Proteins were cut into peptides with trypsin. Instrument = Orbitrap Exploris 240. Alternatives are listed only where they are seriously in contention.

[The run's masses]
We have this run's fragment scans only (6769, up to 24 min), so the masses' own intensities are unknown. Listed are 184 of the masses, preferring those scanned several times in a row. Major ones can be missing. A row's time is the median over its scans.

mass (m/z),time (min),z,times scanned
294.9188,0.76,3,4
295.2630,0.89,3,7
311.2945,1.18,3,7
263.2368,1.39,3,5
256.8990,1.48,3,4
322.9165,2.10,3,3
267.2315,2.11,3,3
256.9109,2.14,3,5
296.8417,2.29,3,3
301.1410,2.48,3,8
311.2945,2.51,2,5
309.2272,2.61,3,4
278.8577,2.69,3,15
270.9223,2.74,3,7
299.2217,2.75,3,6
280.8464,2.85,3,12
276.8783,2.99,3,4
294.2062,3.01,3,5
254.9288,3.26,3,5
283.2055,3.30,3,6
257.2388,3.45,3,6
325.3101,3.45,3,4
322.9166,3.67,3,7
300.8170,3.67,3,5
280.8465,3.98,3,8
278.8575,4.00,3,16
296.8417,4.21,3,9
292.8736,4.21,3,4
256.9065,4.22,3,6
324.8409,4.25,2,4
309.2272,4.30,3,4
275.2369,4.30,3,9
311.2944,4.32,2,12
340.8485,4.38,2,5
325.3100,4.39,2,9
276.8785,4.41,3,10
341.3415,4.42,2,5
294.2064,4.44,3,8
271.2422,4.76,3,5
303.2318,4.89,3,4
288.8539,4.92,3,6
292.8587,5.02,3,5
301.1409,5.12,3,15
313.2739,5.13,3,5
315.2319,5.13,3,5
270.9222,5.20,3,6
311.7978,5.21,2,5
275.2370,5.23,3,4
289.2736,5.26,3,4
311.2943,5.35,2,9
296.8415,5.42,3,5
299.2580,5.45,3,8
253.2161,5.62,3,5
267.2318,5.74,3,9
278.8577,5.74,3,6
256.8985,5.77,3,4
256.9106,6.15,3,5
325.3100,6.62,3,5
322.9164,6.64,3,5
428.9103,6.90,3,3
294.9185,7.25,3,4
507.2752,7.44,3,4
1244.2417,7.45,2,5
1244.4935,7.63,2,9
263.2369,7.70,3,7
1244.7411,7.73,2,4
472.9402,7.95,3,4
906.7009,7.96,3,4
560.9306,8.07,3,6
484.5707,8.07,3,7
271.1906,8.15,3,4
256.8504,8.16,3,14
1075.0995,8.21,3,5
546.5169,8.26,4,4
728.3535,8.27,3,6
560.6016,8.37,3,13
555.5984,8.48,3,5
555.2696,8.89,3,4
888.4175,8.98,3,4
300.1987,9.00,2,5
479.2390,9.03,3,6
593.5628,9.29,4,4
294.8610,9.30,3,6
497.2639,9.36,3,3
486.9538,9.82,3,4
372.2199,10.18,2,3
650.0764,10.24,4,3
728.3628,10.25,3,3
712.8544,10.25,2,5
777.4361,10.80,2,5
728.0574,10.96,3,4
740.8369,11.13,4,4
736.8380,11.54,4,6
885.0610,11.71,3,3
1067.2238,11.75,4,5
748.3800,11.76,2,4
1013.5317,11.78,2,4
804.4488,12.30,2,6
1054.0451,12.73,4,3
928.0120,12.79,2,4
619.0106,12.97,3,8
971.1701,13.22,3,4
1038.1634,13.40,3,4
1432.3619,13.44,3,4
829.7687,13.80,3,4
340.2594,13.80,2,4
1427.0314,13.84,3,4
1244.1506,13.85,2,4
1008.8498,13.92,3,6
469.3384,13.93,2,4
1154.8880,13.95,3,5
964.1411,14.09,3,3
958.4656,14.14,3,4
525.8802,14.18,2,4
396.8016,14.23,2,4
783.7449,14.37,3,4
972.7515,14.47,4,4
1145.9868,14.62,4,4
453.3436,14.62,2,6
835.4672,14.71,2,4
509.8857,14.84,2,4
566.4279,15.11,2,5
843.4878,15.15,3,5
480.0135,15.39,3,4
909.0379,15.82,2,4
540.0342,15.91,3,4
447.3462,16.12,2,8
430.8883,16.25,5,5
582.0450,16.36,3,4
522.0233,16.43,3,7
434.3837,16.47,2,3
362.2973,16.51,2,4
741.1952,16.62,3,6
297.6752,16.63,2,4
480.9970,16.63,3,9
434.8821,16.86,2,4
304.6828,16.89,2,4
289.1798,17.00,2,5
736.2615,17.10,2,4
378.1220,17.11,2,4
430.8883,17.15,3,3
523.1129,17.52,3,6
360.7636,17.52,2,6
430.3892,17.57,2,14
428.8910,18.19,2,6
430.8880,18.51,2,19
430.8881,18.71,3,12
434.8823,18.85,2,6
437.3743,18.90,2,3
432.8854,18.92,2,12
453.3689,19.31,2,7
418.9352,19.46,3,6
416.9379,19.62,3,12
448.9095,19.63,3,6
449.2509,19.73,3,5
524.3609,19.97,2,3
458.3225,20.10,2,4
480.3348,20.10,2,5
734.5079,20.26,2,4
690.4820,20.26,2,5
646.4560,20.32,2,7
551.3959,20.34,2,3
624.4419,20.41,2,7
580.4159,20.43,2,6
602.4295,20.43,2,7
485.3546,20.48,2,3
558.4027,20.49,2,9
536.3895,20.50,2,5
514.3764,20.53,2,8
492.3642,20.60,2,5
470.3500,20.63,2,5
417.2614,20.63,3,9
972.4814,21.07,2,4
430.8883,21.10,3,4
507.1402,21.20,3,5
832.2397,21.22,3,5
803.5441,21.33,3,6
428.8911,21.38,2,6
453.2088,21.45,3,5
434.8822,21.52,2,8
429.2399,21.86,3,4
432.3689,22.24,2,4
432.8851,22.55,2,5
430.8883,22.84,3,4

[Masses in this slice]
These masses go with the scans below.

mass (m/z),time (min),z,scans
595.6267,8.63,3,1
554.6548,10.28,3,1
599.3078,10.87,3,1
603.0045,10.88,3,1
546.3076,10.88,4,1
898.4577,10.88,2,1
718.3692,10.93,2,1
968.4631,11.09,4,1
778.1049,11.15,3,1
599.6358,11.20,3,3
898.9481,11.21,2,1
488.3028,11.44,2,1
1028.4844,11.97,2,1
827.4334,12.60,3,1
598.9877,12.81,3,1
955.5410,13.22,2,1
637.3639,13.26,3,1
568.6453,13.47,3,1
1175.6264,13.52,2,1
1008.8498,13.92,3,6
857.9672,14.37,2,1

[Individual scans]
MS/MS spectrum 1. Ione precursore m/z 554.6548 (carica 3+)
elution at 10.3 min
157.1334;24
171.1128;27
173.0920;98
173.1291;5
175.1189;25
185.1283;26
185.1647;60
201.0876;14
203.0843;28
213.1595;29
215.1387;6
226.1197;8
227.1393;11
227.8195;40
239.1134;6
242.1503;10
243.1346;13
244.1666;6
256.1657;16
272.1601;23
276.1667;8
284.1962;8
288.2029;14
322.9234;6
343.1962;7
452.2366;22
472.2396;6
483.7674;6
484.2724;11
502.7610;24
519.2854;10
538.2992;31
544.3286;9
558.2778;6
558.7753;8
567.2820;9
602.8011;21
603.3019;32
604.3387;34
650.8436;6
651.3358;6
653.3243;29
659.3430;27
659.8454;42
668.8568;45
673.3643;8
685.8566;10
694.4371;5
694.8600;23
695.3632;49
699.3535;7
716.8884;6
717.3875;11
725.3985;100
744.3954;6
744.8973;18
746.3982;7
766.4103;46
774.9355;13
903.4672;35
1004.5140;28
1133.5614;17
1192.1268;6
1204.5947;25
Candidates: {"LVLEVAAHLGDNRVR": 0.99}
Fragment matches:
175.1189: y1
185.1647: a2
213.1595: b2
242.1503: int VAA
483.7674: y8++
519.2854: y9++
544.3286: y4
604.3387: y11++
659.8454: y12-H2O++
668.8568: y12++
699.3535: y6-NH3
716.8884: y13-NH3++
725.3985: y13++
766.4103: y14-NH3++
774.9355: y14++

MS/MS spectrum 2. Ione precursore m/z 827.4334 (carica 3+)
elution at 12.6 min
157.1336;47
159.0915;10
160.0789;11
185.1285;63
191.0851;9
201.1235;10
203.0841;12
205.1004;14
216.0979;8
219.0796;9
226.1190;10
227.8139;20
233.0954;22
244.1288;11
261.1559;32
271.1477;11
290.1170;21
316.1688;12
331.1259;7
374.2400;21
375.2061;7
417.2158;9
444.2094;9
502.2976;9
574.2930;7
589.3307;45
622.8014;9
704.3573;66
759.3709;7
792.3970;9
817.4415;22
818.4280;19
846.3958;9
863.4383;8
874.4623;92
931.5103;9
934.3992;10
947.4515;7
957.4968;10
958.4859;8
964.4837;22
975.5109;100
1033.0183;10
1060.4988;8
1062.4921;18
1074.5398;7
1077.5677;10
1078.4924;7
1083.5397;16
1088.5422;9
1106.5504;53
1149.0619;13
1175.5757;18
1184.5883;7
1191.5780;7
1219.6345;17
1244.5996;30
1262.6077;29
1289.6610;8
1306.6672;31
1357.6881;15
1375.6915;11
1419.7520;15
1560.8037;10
Candidates: {"SMAIIEFKPDGTIITANENFLR": 0.90}
Fragment matches:
191.0851: a2
219.0796: b2
290.1170: b3
792.3970: b7
863.4383: y7
947.4515: y8-NH3
957.4968: b18-H2O++
964.4837: y8
1077.5677: y9
1088.5422: b20-NH3++
1560.8037: y14

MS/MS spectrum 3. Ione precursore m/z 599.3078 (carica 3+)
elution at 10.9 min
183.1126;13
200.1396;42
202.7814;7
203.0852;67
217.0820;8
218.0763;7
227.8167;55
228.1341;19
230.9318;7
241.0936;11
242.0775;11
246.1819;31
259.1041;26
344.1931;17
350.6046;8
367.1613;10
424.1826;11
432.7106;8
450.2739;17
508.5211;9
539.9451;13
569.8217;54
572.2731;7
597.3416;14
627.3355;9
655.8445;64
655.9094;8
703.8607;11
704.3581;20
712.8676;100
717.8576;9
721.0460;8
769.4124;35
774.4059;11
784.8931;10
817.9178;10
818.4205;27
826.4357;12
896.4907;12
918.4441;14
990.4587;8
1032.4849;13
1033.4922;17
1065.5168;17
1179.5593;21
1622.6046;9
Candidates: {"GSNLNGDTGRNIFGFVK": 0.99}
Fragment matches:
200.1396: int NL-CO
217.0820: int DT
228.1341: int NL
241.0936: b3-H2O
242.0775: b3-NH3
246.1819: y2
259.1041: b3
450.2739: y4
569.8217: y10++
597.3416: y5
627.3355: y11++
655.8445: y12++
703.8607: y13-H2O++
704.3581: y13-NH3++
712.8676: y13++
769.4124: y14++
817.9178: y15-NH3++
826.4357: y15++

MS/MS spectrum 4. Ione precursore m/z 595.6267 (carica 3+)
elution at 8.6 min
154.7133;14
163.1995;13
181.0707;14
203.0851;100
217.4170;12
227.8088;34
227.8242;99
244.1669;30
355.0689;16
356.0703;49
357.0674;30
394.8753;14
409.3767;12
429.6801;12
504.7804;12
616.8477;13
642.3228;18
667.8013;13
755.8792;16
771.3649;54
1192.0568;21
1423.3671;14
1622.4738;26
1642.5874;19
Candidates: {"RLNEEEVAEVNEEPK": 0.60}
Fragment matches:
244.1669: y2
642.3228: b5
771.3649: b6

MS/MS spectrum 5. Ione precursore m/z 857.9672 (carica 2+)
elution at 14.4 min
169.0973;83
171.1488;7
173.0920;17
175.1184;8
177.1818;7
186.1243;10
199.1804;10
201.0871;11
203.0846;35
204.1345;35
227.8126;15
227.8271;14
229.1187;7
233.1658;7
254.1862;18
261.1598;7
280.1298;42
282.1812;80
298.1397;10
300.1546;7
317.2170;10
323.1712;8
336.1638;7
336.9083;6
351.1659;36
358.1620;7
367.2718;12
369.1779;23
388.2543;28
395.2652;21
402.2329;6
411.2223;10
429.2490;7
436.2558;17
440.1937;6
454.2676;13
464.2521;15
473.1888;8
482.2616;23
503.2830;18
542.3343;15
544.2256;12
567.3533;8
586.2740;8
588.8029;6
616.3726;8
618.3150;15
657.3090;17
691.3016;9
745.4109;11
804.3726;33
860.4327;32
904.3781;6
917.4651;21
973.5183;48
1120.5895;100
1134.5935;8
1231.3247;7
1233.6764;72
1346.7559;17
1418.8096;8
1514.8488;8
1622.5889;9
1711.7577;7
Candidates: {"EAPAIIFIDEIDAIGK": 0.99}
Fragment matches:
169.0973: int AP
173.0920: a2
186.1243: y2-H2O
201.0871: b2
204.1345: y2
229.1187: int ID
233.1658: int IF-CO
261.1598: int IF
280.1298: b3-H2O
282.1812: int PAI
298.1397: b3
300.1546: int IDA
317.2170: y3
351.1659: b4-H2O
358.1620: int IDE
369.1779: b4
388.2543: y4
395.2652: int PAII
454.2676: a5
464.2521: b5-H2O
473.1888: int DEID
482.2616: b5
503.2830: y5
542.3343: int PAIIF
616.3726: y6
745.4109: y7
860.4327: y8
973.5183: y9
1120.5895: y10
1233.6764: y11
1346.7559: y12
1514.8488: y14

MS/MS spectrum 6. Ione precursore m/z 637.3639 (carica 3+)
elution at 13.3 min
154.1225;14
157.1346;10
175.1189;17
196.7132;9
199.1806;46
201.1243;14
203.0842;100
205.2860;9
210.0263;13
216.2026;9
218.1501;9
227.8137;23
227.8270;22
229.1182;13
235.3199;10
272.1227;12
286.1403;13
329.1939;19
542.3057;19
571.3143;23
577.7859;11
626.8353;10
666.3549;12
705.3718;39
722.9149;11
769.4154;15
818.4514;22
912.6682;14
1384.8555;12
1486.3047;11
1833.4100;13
Candidates: {"AVAEAVDLPIILYNVPGR": 0.90}
Fragment matches:
175.1189: y1
272.1227: int AEA
286.1403: int AVD
329.1939: y3
542.3057: y5
705.3718: y6
769.4154: b8
818.4514: y7

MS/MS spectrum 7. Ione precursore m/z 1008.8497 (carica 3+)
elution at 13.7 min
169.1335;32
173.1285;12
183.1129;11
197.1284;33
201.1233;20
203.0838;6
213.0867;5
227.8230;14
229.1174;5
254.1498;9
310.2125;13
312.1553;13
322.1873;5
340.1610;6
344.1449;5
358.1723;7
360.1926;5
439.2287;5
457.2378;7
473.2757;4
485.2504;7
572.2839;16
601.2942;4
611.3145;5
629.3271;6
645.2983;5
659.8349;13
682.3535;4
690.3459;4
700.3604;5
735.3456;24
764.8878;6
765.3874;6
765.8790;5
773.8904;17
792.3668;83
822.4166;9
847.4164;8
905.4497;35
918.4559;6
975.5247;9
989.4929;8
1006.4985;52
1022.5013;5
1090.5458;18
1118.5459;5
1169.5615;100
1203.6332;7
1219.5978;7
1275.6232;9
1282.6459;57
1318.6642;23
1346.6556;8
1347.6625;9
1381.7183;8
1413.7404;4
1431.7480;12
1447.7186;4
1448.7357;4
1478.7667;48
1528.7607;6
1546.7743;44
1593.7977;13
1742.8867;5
Candidates: {"VTAGGATAAKFDLDIDPVIYTLGYSYRF": 0.99}
Fragment matches:
169.1335: int PV-CO
173.1285: a2
183.1129: b2-H2O
197.1284: int PV
201.1233: b2
213.0867: int DP
229.1174: int DL
254.1498: b3-H2O
310.2125: int PVI
312.1553: int DPV
322.1873: y2
344.1449: int DLD
439.2287: b6-H2O
457.2378: b6
473.2757: int PVIY
485.2504: y3
572.2839: y4
611.3145: b8-H2O
629.3271: b8
659.8349: b14++
682.3535: b9-H2O
700.3604: b9
735.3456: y5
764.8878: b16-H2O++
765.3874: b16-H2O++ isotope
773.8904: b16++
792.3668: y6
822.4166: b17++
905.4497: y7
975.5247: b11
1006.4985: y8
1090.5458: b12
1169.5615: y9
1203.6332: b13
1282.6459: y10
1318.6642: b14
1381.7183: y11
1413.7404: b15-H2O
1431.7480: b15
1478.7667: y12
1528.7607: b16-H2O
1546.7743: b16
1593.7977: y13
1742.8867: b18

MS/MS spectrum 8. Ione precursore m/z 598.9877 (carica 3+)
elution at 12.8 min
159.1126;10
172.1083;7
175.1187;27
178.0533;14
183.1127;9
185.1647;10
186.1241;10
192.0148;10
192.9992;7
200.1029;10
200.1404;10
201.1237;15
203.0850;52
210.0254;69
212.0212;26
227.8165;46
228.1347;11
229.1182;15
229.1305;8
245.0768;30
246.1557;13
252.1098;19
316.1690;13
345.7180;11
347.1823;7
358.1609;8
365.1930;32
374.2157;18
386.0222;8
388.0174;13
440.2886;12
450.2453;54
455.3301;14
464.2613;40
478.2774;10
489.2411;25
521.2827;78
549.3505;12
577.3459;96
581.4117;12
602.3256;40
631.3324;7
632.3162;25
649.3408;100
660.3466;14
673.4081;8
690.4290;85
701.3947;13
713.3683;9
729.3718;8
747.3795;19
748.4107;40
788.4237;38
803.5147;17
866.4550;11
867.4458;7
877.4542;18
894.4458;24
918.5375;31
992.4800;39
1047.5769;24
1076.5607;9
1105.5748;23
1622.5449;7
Candidates: {"FRAGIDSFLSVLDAQR": 0.98}
Fragment matches:
175.1187: y1
374.2157: y3
489.2411: y4
602.3256: y5
660.3466: b6
701.3947: y6
729.3718: b7-H2O
747.3795: b7
788.4237: y7
866.4550: a8
894.4458: b8
1076.5607: b10-H2O

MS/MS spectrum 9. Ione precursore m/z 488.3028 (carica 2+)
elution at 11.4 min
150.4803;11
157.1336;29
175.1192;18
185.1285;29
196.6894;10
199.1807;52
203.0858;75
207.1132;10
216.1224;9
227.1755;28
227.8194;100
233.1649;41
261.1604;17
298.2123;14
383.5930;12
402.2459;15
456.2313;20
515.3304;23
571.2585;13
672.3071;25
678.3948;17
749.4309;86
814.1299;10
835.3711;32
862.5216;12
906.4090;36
Candidates: {"LLAYLGGIR": 0.99}
Fragment matches:
175.1192: y1
199.1807: a2
227.1755: b2
298.2123: b3
402.2459: y4
515.3304: y5
678.3948: y6
749.4309: y7
862.5216: y8

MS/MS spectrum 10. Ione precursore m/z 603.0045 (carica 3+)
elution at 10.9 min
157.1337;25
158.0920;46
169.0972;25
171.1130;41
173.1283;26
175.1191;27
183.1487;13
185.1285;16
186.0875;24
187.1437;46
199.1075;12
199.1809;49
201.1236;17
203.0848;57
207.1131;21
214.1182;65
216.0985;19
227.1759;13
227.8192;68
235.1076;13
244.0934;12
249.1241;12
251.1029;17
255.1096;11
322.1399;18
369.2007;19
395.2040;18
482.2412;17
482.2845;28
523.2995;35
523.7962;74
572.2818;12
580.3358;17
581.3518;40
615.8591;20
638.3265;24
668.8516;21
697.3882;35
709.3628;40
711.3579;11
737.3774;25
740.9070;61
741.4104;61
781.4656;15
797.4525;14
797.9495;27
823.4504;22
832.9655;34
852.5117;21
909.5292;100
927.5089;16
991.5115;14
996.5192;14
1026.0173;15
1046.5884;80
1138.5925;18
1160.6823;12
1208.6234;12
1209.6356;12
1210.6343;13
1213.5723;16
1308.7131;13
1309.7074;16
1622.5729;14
Candidates: {"AAALSYALHGATVVLHGR": 0.99}
Fragment matches:
157.1337: int AL-CO
158.0920: y1-NH3
173.1283: int LS-CO
175.1191: y1
185.1285: int AL
201.1236: int LS
207.1131: int YA-CO
214.1182: b3
235.1076: int YA
251.1029: int SY
322.1399: int SYA
369.2007: y3
482.2845: y4
523.7962: y10++
580.3358: y11++
581.3518: y5
615.8591: y12++
697.3882: y13++
740.9070: y14++
741.4104: y14++ isotope
781.4656: y7
797.4525: y15++
832.9655: y16++
852.5117: y8
909.5292: y9
1046.5884: y10

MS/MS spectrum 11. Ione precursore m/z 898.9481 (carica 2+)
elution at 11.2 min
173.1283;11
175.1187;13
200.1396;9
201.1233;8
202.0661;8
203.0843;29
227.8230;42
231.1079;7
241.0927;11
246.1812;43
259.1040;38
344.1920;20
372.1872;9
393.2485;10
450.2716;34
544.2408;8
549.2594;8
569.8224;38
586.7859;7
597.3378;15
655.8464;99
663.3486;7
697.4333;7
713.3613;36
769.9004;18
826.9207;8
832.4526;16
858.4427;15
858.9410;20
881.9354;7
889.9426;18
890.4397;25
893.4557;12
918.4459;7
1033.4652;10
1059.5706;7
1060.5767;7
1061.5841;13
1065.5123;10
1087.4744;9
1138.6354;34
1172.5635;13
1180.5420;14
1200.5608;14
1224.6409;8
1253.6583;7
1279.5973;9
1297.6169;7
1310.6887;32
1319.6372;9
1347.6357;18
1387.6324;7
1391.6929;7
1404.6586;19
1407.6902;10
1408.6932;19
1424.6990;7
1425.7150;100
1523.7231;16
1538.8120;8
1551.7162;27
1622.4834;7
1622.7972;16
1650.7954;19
Compared with scan 3, this peptide measures about 0.98 Da heavier. Recurring here: that scan's b3, y2, y4, y5, y10++ and y12++. Moved by the same mass, divided by the ion's charge: that scan's y13++ to 713.3613, y14++ to 769.9004, y15++ to 826.9207.
Candidates: {"GSNLN[+0.9840]GDTGRNIFGFVK": 0.99}
Fragment matches:
231.1079: a3
241.0927: b3-H2O
246.1812: y2
259.1040: b3
344.1920: a4
372.1872: b4
393.2485: y3
450.2716: y4
544.2408: b6
569.8224: y10++
597.3378: y5
655.8464: y12++
713.3613: y13++
769.9004: y14++
826.9207: y15++
889.9426: parent-H2O++
890.4397: parent-NH3++
1087.4744: b11
1138.6354: y10
1172.5635: a12
1200.5608: b12
1253.6583: y11
1310.6887: y12
1319.6372: a13
1347.6357: b13
1387.6324: b14-NH3
1404.6586: b14
1407.6902: y13-H2O
1408.6932: y13-NH3
1425.7150: y13
1523.7231: a15
1538.8120: y14
1551.7162: b15
1622.7972: a16
1650.7954: b16

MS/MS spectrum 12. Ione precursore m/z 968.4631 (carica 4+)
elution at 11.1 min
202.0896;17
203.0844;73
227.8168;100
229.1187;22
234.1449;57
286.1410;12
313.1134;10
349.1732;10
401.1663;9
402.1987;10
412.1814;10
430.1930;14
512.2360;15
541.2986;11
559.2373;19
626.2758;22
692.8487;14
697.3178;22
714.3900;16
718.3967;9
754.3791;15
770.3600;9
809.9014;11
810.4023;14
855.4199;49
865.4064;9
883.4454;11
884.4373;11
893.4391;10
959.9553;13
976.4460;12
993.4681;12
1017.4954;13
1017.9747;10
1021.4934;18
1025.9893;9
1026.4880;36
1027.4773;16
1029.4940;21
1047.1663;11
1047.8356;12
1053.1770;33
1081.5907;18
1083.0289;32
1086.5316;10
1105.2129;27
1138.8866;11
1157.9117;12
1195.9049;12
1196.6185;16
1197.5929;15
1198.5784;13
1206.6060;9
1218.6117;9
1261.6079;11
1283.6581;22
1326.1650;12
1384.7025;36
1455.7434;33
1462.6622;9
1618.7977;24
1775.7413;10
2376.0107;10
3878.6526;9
Candidates: {"GDLDGTGVAGSEYKQTQINGNFYATSDLITKNYDSK": 0.90}
Fragment matches:
234.1449: y2
286.1410: b3
349.1732: y3
401.1663: b4
512.2360: y4
541.2986: y9++
559.2373: b6
626.2758: y5
692.8487: y12++
697.3178: b8-H2O
754.3791: y6
809.9014: y14++
810.4023: y14++ isotope
855.4199: y7
883.4454: y15++
959.9553: y17-H2O++
1025.9893: y18++
1081.5907: y9
1195.9049: y33+++
1196.6185: y10
1283.6581: y11
1384.7025: y12
1455.7434: y13
1618.7977: y14

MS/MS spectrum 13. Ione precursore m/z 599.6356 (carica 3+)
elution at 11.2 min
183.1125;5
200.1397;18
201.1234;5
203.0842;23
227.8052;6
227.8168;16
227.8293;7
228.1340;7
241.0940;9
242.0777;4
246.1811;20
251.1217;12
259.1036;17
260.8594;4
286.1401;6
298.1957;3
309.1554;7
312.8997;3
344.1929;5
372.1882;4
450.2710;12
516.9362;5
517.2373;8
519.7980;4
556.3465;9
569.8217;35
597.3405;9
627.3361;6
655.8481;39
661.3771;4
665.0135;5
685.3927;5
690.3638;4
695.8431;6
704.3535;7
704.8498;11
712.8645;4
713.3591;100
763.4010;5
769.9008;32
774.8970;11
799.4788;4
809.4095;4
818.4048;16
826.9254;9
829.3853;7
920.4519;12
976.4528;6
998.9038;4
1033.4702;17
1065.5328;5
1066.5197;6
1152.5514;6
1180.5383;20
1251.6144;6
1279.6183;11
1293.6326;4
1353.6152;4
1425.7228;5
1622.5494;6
The same neutral mass as scan 11, at another charge and at about the same time. The peaks in common include that scan's y4, y5, y10++, y12++, y13, y13++, y14++ and y15++.
Candidates: {"GSNLN[+0.9840]GDTGRNIFGFVK": 0.99}
Fragment matches:
200.1397: int NL-CO
228.1340: int NL
241.0940: b3-H2O
242.0777: b3-NH3
246.1811: y2
259.1036: b3
286.1401: int LN[+0.9840]G
344.1929: a4
372.1882: b4
450.2710: y4
569.8217: y10++
597.3405: y5
627.3361: y11++
655.8481: y12++
704.3535: y13-H2O++
704.8498: y13-NH3++
713.3591: y13++
769.9008: y14++
818.4048: y15-NH3++
826.9254: y15++
1425.7228: y13

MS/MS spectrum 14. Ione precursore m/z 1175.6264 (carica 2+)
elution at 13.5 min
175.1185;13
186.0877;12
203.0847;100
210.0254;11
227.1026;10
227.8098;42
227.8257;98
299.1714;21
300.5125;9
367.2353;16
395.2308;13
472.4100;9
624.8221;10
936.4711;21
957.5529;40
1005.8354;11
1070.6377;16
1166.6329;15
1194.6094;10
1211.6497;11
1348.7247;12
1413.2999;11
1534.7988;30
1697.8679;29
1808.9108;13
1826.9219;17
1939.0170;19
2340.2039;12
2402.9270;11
Candidates: {"QGLILQYGEYDIGPYVVGLPR": 0.90}
Fragment matches:
175.1185: y1
186.0877: b2
299.1714: b3
367.2353: int VGLP
395.2308: b4-NH3
957.5529: y9
1070.6377: y10
1166.6329: parent-H2O++
1348.7247: y12
1534.7988: y14
1697.8679: y15
1808.9108: y16-NH3
1939.0170: y17

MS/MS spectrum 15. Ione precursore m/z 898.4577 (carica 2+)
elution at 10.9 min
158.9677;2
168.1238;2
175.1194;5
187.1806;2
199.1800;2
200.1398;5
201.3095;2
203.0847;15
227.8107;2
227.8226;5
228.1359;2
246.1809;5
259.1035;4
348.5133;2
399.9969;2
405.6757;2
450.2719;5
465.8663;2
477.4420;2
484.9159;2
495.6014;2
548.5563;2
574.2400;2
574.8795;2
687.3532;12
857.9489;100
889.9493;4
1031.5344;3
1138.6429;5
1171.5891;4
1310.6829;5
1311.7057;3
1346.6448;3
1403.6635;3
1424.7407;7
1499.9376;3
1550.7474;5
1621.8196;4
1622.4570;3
The same neutral mass as scan 3, in a different charge state and at about the same time. Recurring here: scan 3's b3, y2 and y4.
Candidates: {"GSNLNGDTGRNIFGFVK": 0.90}
Fragment matches:
246.1809: y2
259.1035: b3
450.2719: y4
889.9493: parent-NH3++
1138.6429: y10
1310.6829: y12
1346.6448: b13
1403.6635: b14
1424.7407: y13
1550.7474: b15

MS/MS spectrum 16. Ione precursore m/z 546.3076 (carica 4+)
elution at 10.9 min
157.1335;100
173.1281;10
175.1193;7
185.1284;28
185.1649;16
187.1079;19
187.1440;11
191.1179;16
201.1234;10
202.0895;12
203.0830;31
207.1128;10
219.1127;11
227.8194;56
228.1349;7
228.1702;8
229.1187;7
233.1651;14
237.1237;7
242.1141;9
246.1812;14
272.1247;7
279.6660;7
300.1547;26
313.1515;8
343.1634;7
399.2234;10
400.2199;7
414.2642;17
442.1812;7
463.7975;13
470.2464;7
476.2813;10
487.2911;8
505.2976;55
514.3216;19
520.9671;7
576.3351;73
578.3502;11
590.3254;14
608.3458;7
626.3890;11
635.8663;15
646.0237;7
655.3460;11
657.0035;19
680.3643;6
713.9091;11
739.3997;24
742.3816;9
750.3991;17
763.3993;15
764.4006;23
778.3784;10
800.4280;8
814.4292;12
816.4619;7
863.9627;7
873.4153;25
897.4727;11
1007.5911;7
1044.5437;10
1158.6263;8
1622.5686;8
Candidates: {"ALDVKVGDKVLFGTYAGTTVK": 0.99}
Fragment matches:
157.1335: a2
173.1281: int TV-CO
185.1284: b2
201.1234: int TV
228.1702: y2-H2O
229.1187: int LD
246.1812: y2
272.1247: int VGD
279.6660: y6-H2O++
300.1547: b3
399.2234: b4
400.2199: int KVGD
487.2911: y5-H2O
505.2976: y5
576.3351: y6
626.3890: b6
713.9091: b14-NH3++
739.3997: y7
897.4727: y9
1007.5911: b10-H2O
1044.5437: y10

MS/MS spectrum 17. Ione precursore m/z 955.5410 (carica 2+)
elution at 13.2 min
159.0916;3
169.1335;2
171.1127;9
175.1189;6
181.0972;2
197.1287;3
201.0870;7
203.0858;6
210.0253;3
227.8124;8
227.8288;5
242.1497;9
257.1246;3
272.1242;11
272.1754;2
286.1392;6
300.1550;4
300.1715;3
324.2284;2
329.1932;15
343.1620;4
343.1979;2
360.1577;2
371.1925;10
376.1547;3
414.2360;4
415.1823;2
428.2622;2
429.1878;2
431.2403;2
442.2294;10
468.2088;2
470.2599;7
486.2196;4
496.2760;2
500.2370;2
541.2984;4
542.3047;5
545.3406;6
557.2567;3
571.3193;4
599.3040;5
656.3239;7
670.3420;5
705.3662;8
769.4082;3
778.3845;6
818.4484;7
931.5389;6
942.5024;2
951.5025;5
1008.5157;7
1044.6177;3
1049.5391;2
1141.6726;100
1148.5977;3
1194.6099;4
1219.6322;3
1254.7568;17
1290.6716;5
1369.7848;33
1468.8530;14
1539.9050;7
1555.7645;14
Same neutral mass as scan 6, at another charge and at about the same time. Recurring here: that scan's b8, y1, y3, y5, y6 and y7.
Candidates: {"AVAEAVDLPIILYNVPGR": 0.99}
Fragment matches:
169.1335: int VP-CO
171.1127: b2
175.1189: y1
197.1287: int VP
201.0870: int AE
242.1497: b3
272.1242: int AEA
286.1392: int AVD
300.1550: int VAE
324.2284: int LPI
329.1932: y3
343.1979: a4
371.1925: b4
414.2360: a5
415.1823: int EAVD
428.2622: y4
442.2294: b5
541.2984: b6
542.3047: y5
656.3239: b7
705.3662: y6
769.4082: b8
818.4484: y7
931.5389: y8
1044.6177: y9
1141.6726: y10
1254.7568: y11
1369.7848: y12
1468.8530: y13

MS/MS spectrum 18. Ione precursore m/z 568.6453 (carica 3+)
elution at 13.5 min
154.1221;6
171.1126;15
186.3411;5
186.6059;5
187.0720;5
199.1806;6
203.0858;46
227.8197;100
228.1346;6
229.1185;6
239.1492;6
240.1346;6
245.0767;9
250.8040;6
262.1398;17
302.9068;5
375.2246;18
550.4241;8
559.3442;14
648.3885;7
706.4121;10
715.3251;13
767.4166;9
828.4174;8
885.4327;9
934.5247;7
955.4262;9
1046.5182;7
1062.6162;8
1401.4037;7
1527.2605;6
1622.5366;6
Candidates: {"GIEDVQKDLFAILDK": 0.99}
Fragment matches:
171.1126: b2
262.1398: y2
375.2246: y3
559.3442: y5
706.4121: y6
767.4166: y13++
885.4327: b8
934.5247: y8
1062.6162: y9

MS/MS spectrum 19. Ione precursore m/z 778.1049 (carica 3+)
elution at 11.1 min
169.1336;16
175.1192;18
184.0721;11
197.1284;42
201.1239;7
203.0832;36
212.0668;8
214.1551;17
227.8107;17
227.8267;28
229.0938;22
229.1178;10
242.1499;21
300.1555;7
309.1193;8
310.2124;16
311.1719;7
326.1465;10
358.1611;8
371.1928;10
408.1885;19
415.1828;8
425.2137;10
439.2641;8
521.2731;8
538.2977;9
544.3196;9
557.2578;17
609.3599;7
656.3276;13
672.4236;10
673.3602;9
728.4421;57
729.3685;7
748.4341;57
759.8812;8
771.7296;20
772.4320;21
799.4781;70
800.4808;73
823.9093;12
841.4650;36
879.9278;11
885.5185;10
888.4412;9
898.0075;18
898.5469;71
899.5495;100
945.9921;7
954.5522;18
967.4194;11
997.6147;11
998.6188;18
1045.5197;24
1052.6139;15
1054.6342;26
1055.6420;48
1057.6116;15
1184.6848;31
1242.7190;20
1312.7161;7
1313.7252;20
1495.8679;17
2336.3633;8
Candidates: {"NNPVLIGEPGVGKTAIVEGLAQR": 0.99}
Fragment matches:
175.1192: y1
212.0668: b2-NH3
229.0938: b2
300.1555: int IGE
309.1193: b3-NH3
310.2124: int PVL
311.1719: int NPV
326.1465: b3
408.1885: b4-NH3
425.2137: b4
439.2641: int PGVGK
521.2731: b5-NH3
538.2977: b5
544.3196: y5
609.3599: int PVLIGE
673.3602: y6
748.4341: y15++
772.4320: y7
841.4650: y17++
885.5185: y8
898.0075: y18++
954.5522: y19++
1052.6139: y21++
1057.6116: y10
1242.7190: y12
1495.8679: y15
Another precursor seems to contribute: AAVEEGVVAGGGVALVR (2+, m/z 777.44): b3 242.1499, b4 371.1928, b6 557.2578, b7 656.3276, y8 728.4421, y9 799.4781, y10 898.5469, y11 997.6147, y12 1054.6342, y14 1312.7161

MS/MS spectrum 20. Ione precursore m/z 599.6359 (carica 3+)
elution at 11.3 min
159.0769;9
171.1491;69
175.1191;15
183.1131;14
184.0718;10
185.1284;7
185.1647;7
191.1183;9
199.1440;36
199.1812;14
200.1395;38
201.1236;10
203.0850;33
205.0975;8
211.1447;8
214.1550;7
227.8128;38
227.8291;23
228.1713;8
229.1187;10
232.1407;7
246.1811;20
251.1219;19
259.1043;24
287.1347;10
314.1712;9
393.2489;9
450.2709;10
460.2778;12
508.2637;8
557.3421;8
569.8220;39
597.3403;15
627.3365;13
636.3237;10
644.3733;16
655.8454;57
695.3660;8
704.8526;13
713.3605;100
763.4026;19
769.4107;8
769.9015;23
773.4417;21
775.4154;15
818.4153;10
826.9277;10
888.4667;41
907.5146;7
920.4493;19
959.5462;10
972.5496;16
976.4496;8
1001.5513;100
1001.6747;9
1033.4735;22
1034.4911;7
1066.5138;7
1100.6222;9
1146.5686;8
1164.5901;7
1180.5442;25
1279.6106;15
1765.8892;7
The same precursor as scan 13 and at about the same time. Recurring here: that scan's y4, y5, y10++, y11++, y12++, y13++, y14++ and y15++.
Candidates: {"GSNLN[+0.9840]GDTGRNIFGFVK": 0.99}
Fragment matches:
228.1713: y2-H2O
246.1811: y2
259.1043: b3
393.2489: y3
450.2709: y4
569.8220: y10++
597.3403: y5
627.3365: y11++
655.8454: y12++
704.8526: y13-NH3++
713.3605: y13++
769.9015: y14++
818.4153: y15-NH3++
826.9277: y15++

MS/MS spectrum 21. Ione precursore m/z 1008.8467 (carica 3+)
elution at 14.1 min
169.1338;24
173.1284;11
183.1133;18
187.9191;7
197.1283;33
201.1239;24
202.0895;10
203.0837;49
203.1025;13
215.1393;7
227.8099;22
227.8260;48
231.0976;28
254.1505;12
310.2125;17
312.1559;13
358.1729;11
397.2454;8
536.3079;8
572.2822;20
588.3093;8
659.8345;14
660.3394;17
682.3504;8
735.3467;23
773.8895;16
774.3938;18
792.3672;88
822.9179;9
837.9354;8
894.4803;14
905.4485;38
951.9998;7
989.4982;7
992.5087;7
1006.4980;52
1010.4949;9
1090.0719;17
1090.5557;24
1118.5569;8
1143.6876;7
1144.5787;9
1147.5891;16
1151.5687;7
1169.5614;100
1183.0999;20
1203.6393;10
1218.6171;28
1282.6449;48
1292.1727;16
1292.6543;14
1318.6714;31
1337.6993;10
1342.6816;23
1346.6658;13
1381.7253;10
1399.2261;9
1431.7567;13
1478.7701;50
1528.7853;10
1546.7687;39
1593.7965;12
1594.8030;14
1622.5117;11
The same precursor as scan 7 and at about the same time. Shared peaks include scan 7's y6, y7, y8, y9, y10, y11, y12 and y13.
Candidates: {"VTAGGATAAKFDLDIDPVIYTLGYSYRF": 0.99}
Fragment matches:
169.1338: int PV-CO
173.1284: a2
183.1133: b2-H2O
197.1283: int PV
201.1239: b2
215.1393: int TL
254.1505: b3-H2O
310.2125: int PVI
312.1559: int DPV
572.2822: y4
659.8345: b14++
660.3394: b14++ isotope
682.3504: b9-H2O
735.3467: y5
773.8895: b16++
774.3938: b16++ isotope
792.3672: y6
905.4485: y7
1006.4980: y8
1090.5557: b12
1169.5614: y9
1203.6393: b13
1218.6171: b24-NH3++
1282.6449: y10
1318.6714: b14
1381.7253: y11
1431.7567: b15
1478.7701: y12
1546.7687: b16
1593.7965: y13
1594.8030: y13 isotope

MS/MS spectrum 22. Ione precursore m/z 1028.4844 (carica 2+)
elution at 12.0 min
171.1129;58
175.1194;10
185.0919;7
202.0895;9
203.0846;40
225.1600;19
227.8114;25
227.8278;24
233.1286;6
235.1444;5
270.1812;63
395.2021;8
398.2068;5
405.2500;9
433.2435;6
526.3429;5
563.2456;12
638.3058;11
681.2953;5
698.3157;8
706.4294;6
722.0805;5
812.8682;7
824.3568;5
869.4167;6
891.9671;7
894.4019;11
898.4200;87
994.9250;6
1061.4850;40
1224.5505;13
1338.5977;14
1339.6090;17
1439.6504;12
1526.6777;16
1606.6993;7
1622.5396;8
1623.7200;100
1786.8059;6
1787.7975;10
Candidates: {"AVVYPSTNYYPYGWGYR": 0.99}
Fragment matches:
171.1129: b2
175.1194: y1
185.0919: int PS
270.1812: b3
395.2021: y3
405.2500: a4
433.2435: b4
563.2456: int PSTNY
638.3058: y5
898.4200: y7
1061.4850: y8
1224.5505: y9
1338.5977: y10
1339.6090: y10 isotope
1439.6504: y11
1526.6777: y12
1606.6993: y13-NH3
1623.7200: y13
1786.8059: y14
1787.7975: y14 isotope

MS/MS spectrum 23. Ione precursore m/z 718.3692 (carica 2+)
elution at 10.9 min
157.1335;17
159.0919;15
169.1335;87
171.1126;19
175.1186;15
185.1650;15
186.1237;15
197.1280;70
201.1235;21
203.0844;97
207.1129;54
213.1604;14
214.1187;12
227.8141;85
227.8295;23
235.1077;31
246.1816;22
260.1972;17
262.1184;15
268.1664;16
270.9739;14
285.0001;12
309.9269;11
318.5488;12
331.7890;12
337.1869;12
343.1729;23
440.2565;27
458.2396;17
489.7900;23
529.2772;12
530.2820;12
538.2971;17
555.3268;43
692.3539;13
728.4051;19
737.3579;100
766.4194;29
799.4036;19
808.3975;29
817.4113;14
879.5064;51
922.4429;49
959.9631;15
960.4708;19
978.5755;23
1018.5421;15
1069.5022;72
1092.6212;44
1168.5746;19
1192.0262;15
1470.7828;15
Candidates: {"GIPVFNAPYSNTR": 0.99}
Fragment matches:
171.1126: b2
175.1186: y1
268.1664: b3
458.2396: int PVFN
529.2772: int PVFNA
737.3579: y6
808.3975: y7
922.4429: y8
1069.5022: y9
1168.5746: y10

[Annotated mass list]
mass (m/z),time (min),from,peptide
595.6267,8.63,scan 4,RLNEEEVAEVNEEPK (uncertain)
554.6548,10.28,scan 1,LVLEVAAHLGDNRVR
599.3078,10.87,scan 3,GSNLNGDTGRNIFGFVK
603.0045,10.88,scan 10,AAALSYALHGATVVLHGR
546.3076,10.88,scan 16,ALDVKVGDKVLFGTYAGTTVK
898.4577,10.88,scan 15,GSNLNGDTGRNIFGFVK
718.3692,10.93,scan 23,GIPVFNAPYSNTR
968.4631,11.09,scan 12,GDLDGTGVAGSEYKQTQINGNFYATSDLITKNYDSK
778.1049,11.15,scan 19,NNPVLIGEPGVGKTAIVEGLAQR
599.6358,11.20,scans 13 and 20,GSNLN[+0.9840]GDTGRNIFGFVK
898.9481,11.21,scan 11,GSNLN[+0.9840]GDTGRNIFGFVK
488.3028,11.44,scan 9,LLAYLGGIR
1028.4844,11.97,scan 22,AVVYPSTNYYPYGWGYR
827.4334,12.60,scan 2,SMAIIEFKPDGTIITANENFLR
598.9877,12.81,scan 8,FRAGIDSFLSVLDAQR
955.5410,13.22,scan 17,AVAEAVDLPIILYNVPGR
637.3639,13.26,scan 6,AVAEAVDLPIILYNVPGR
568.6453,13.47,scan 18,GIEDVQKDLFAILDK
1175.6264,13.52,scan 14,QGLILQYGEYDIGPYVVGLPR
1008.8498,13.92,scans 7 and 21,VTAGGATAAKFDLDIDPVIYTLGYSYRF
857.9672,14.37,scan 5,EAPAIIFIDEIDAIGK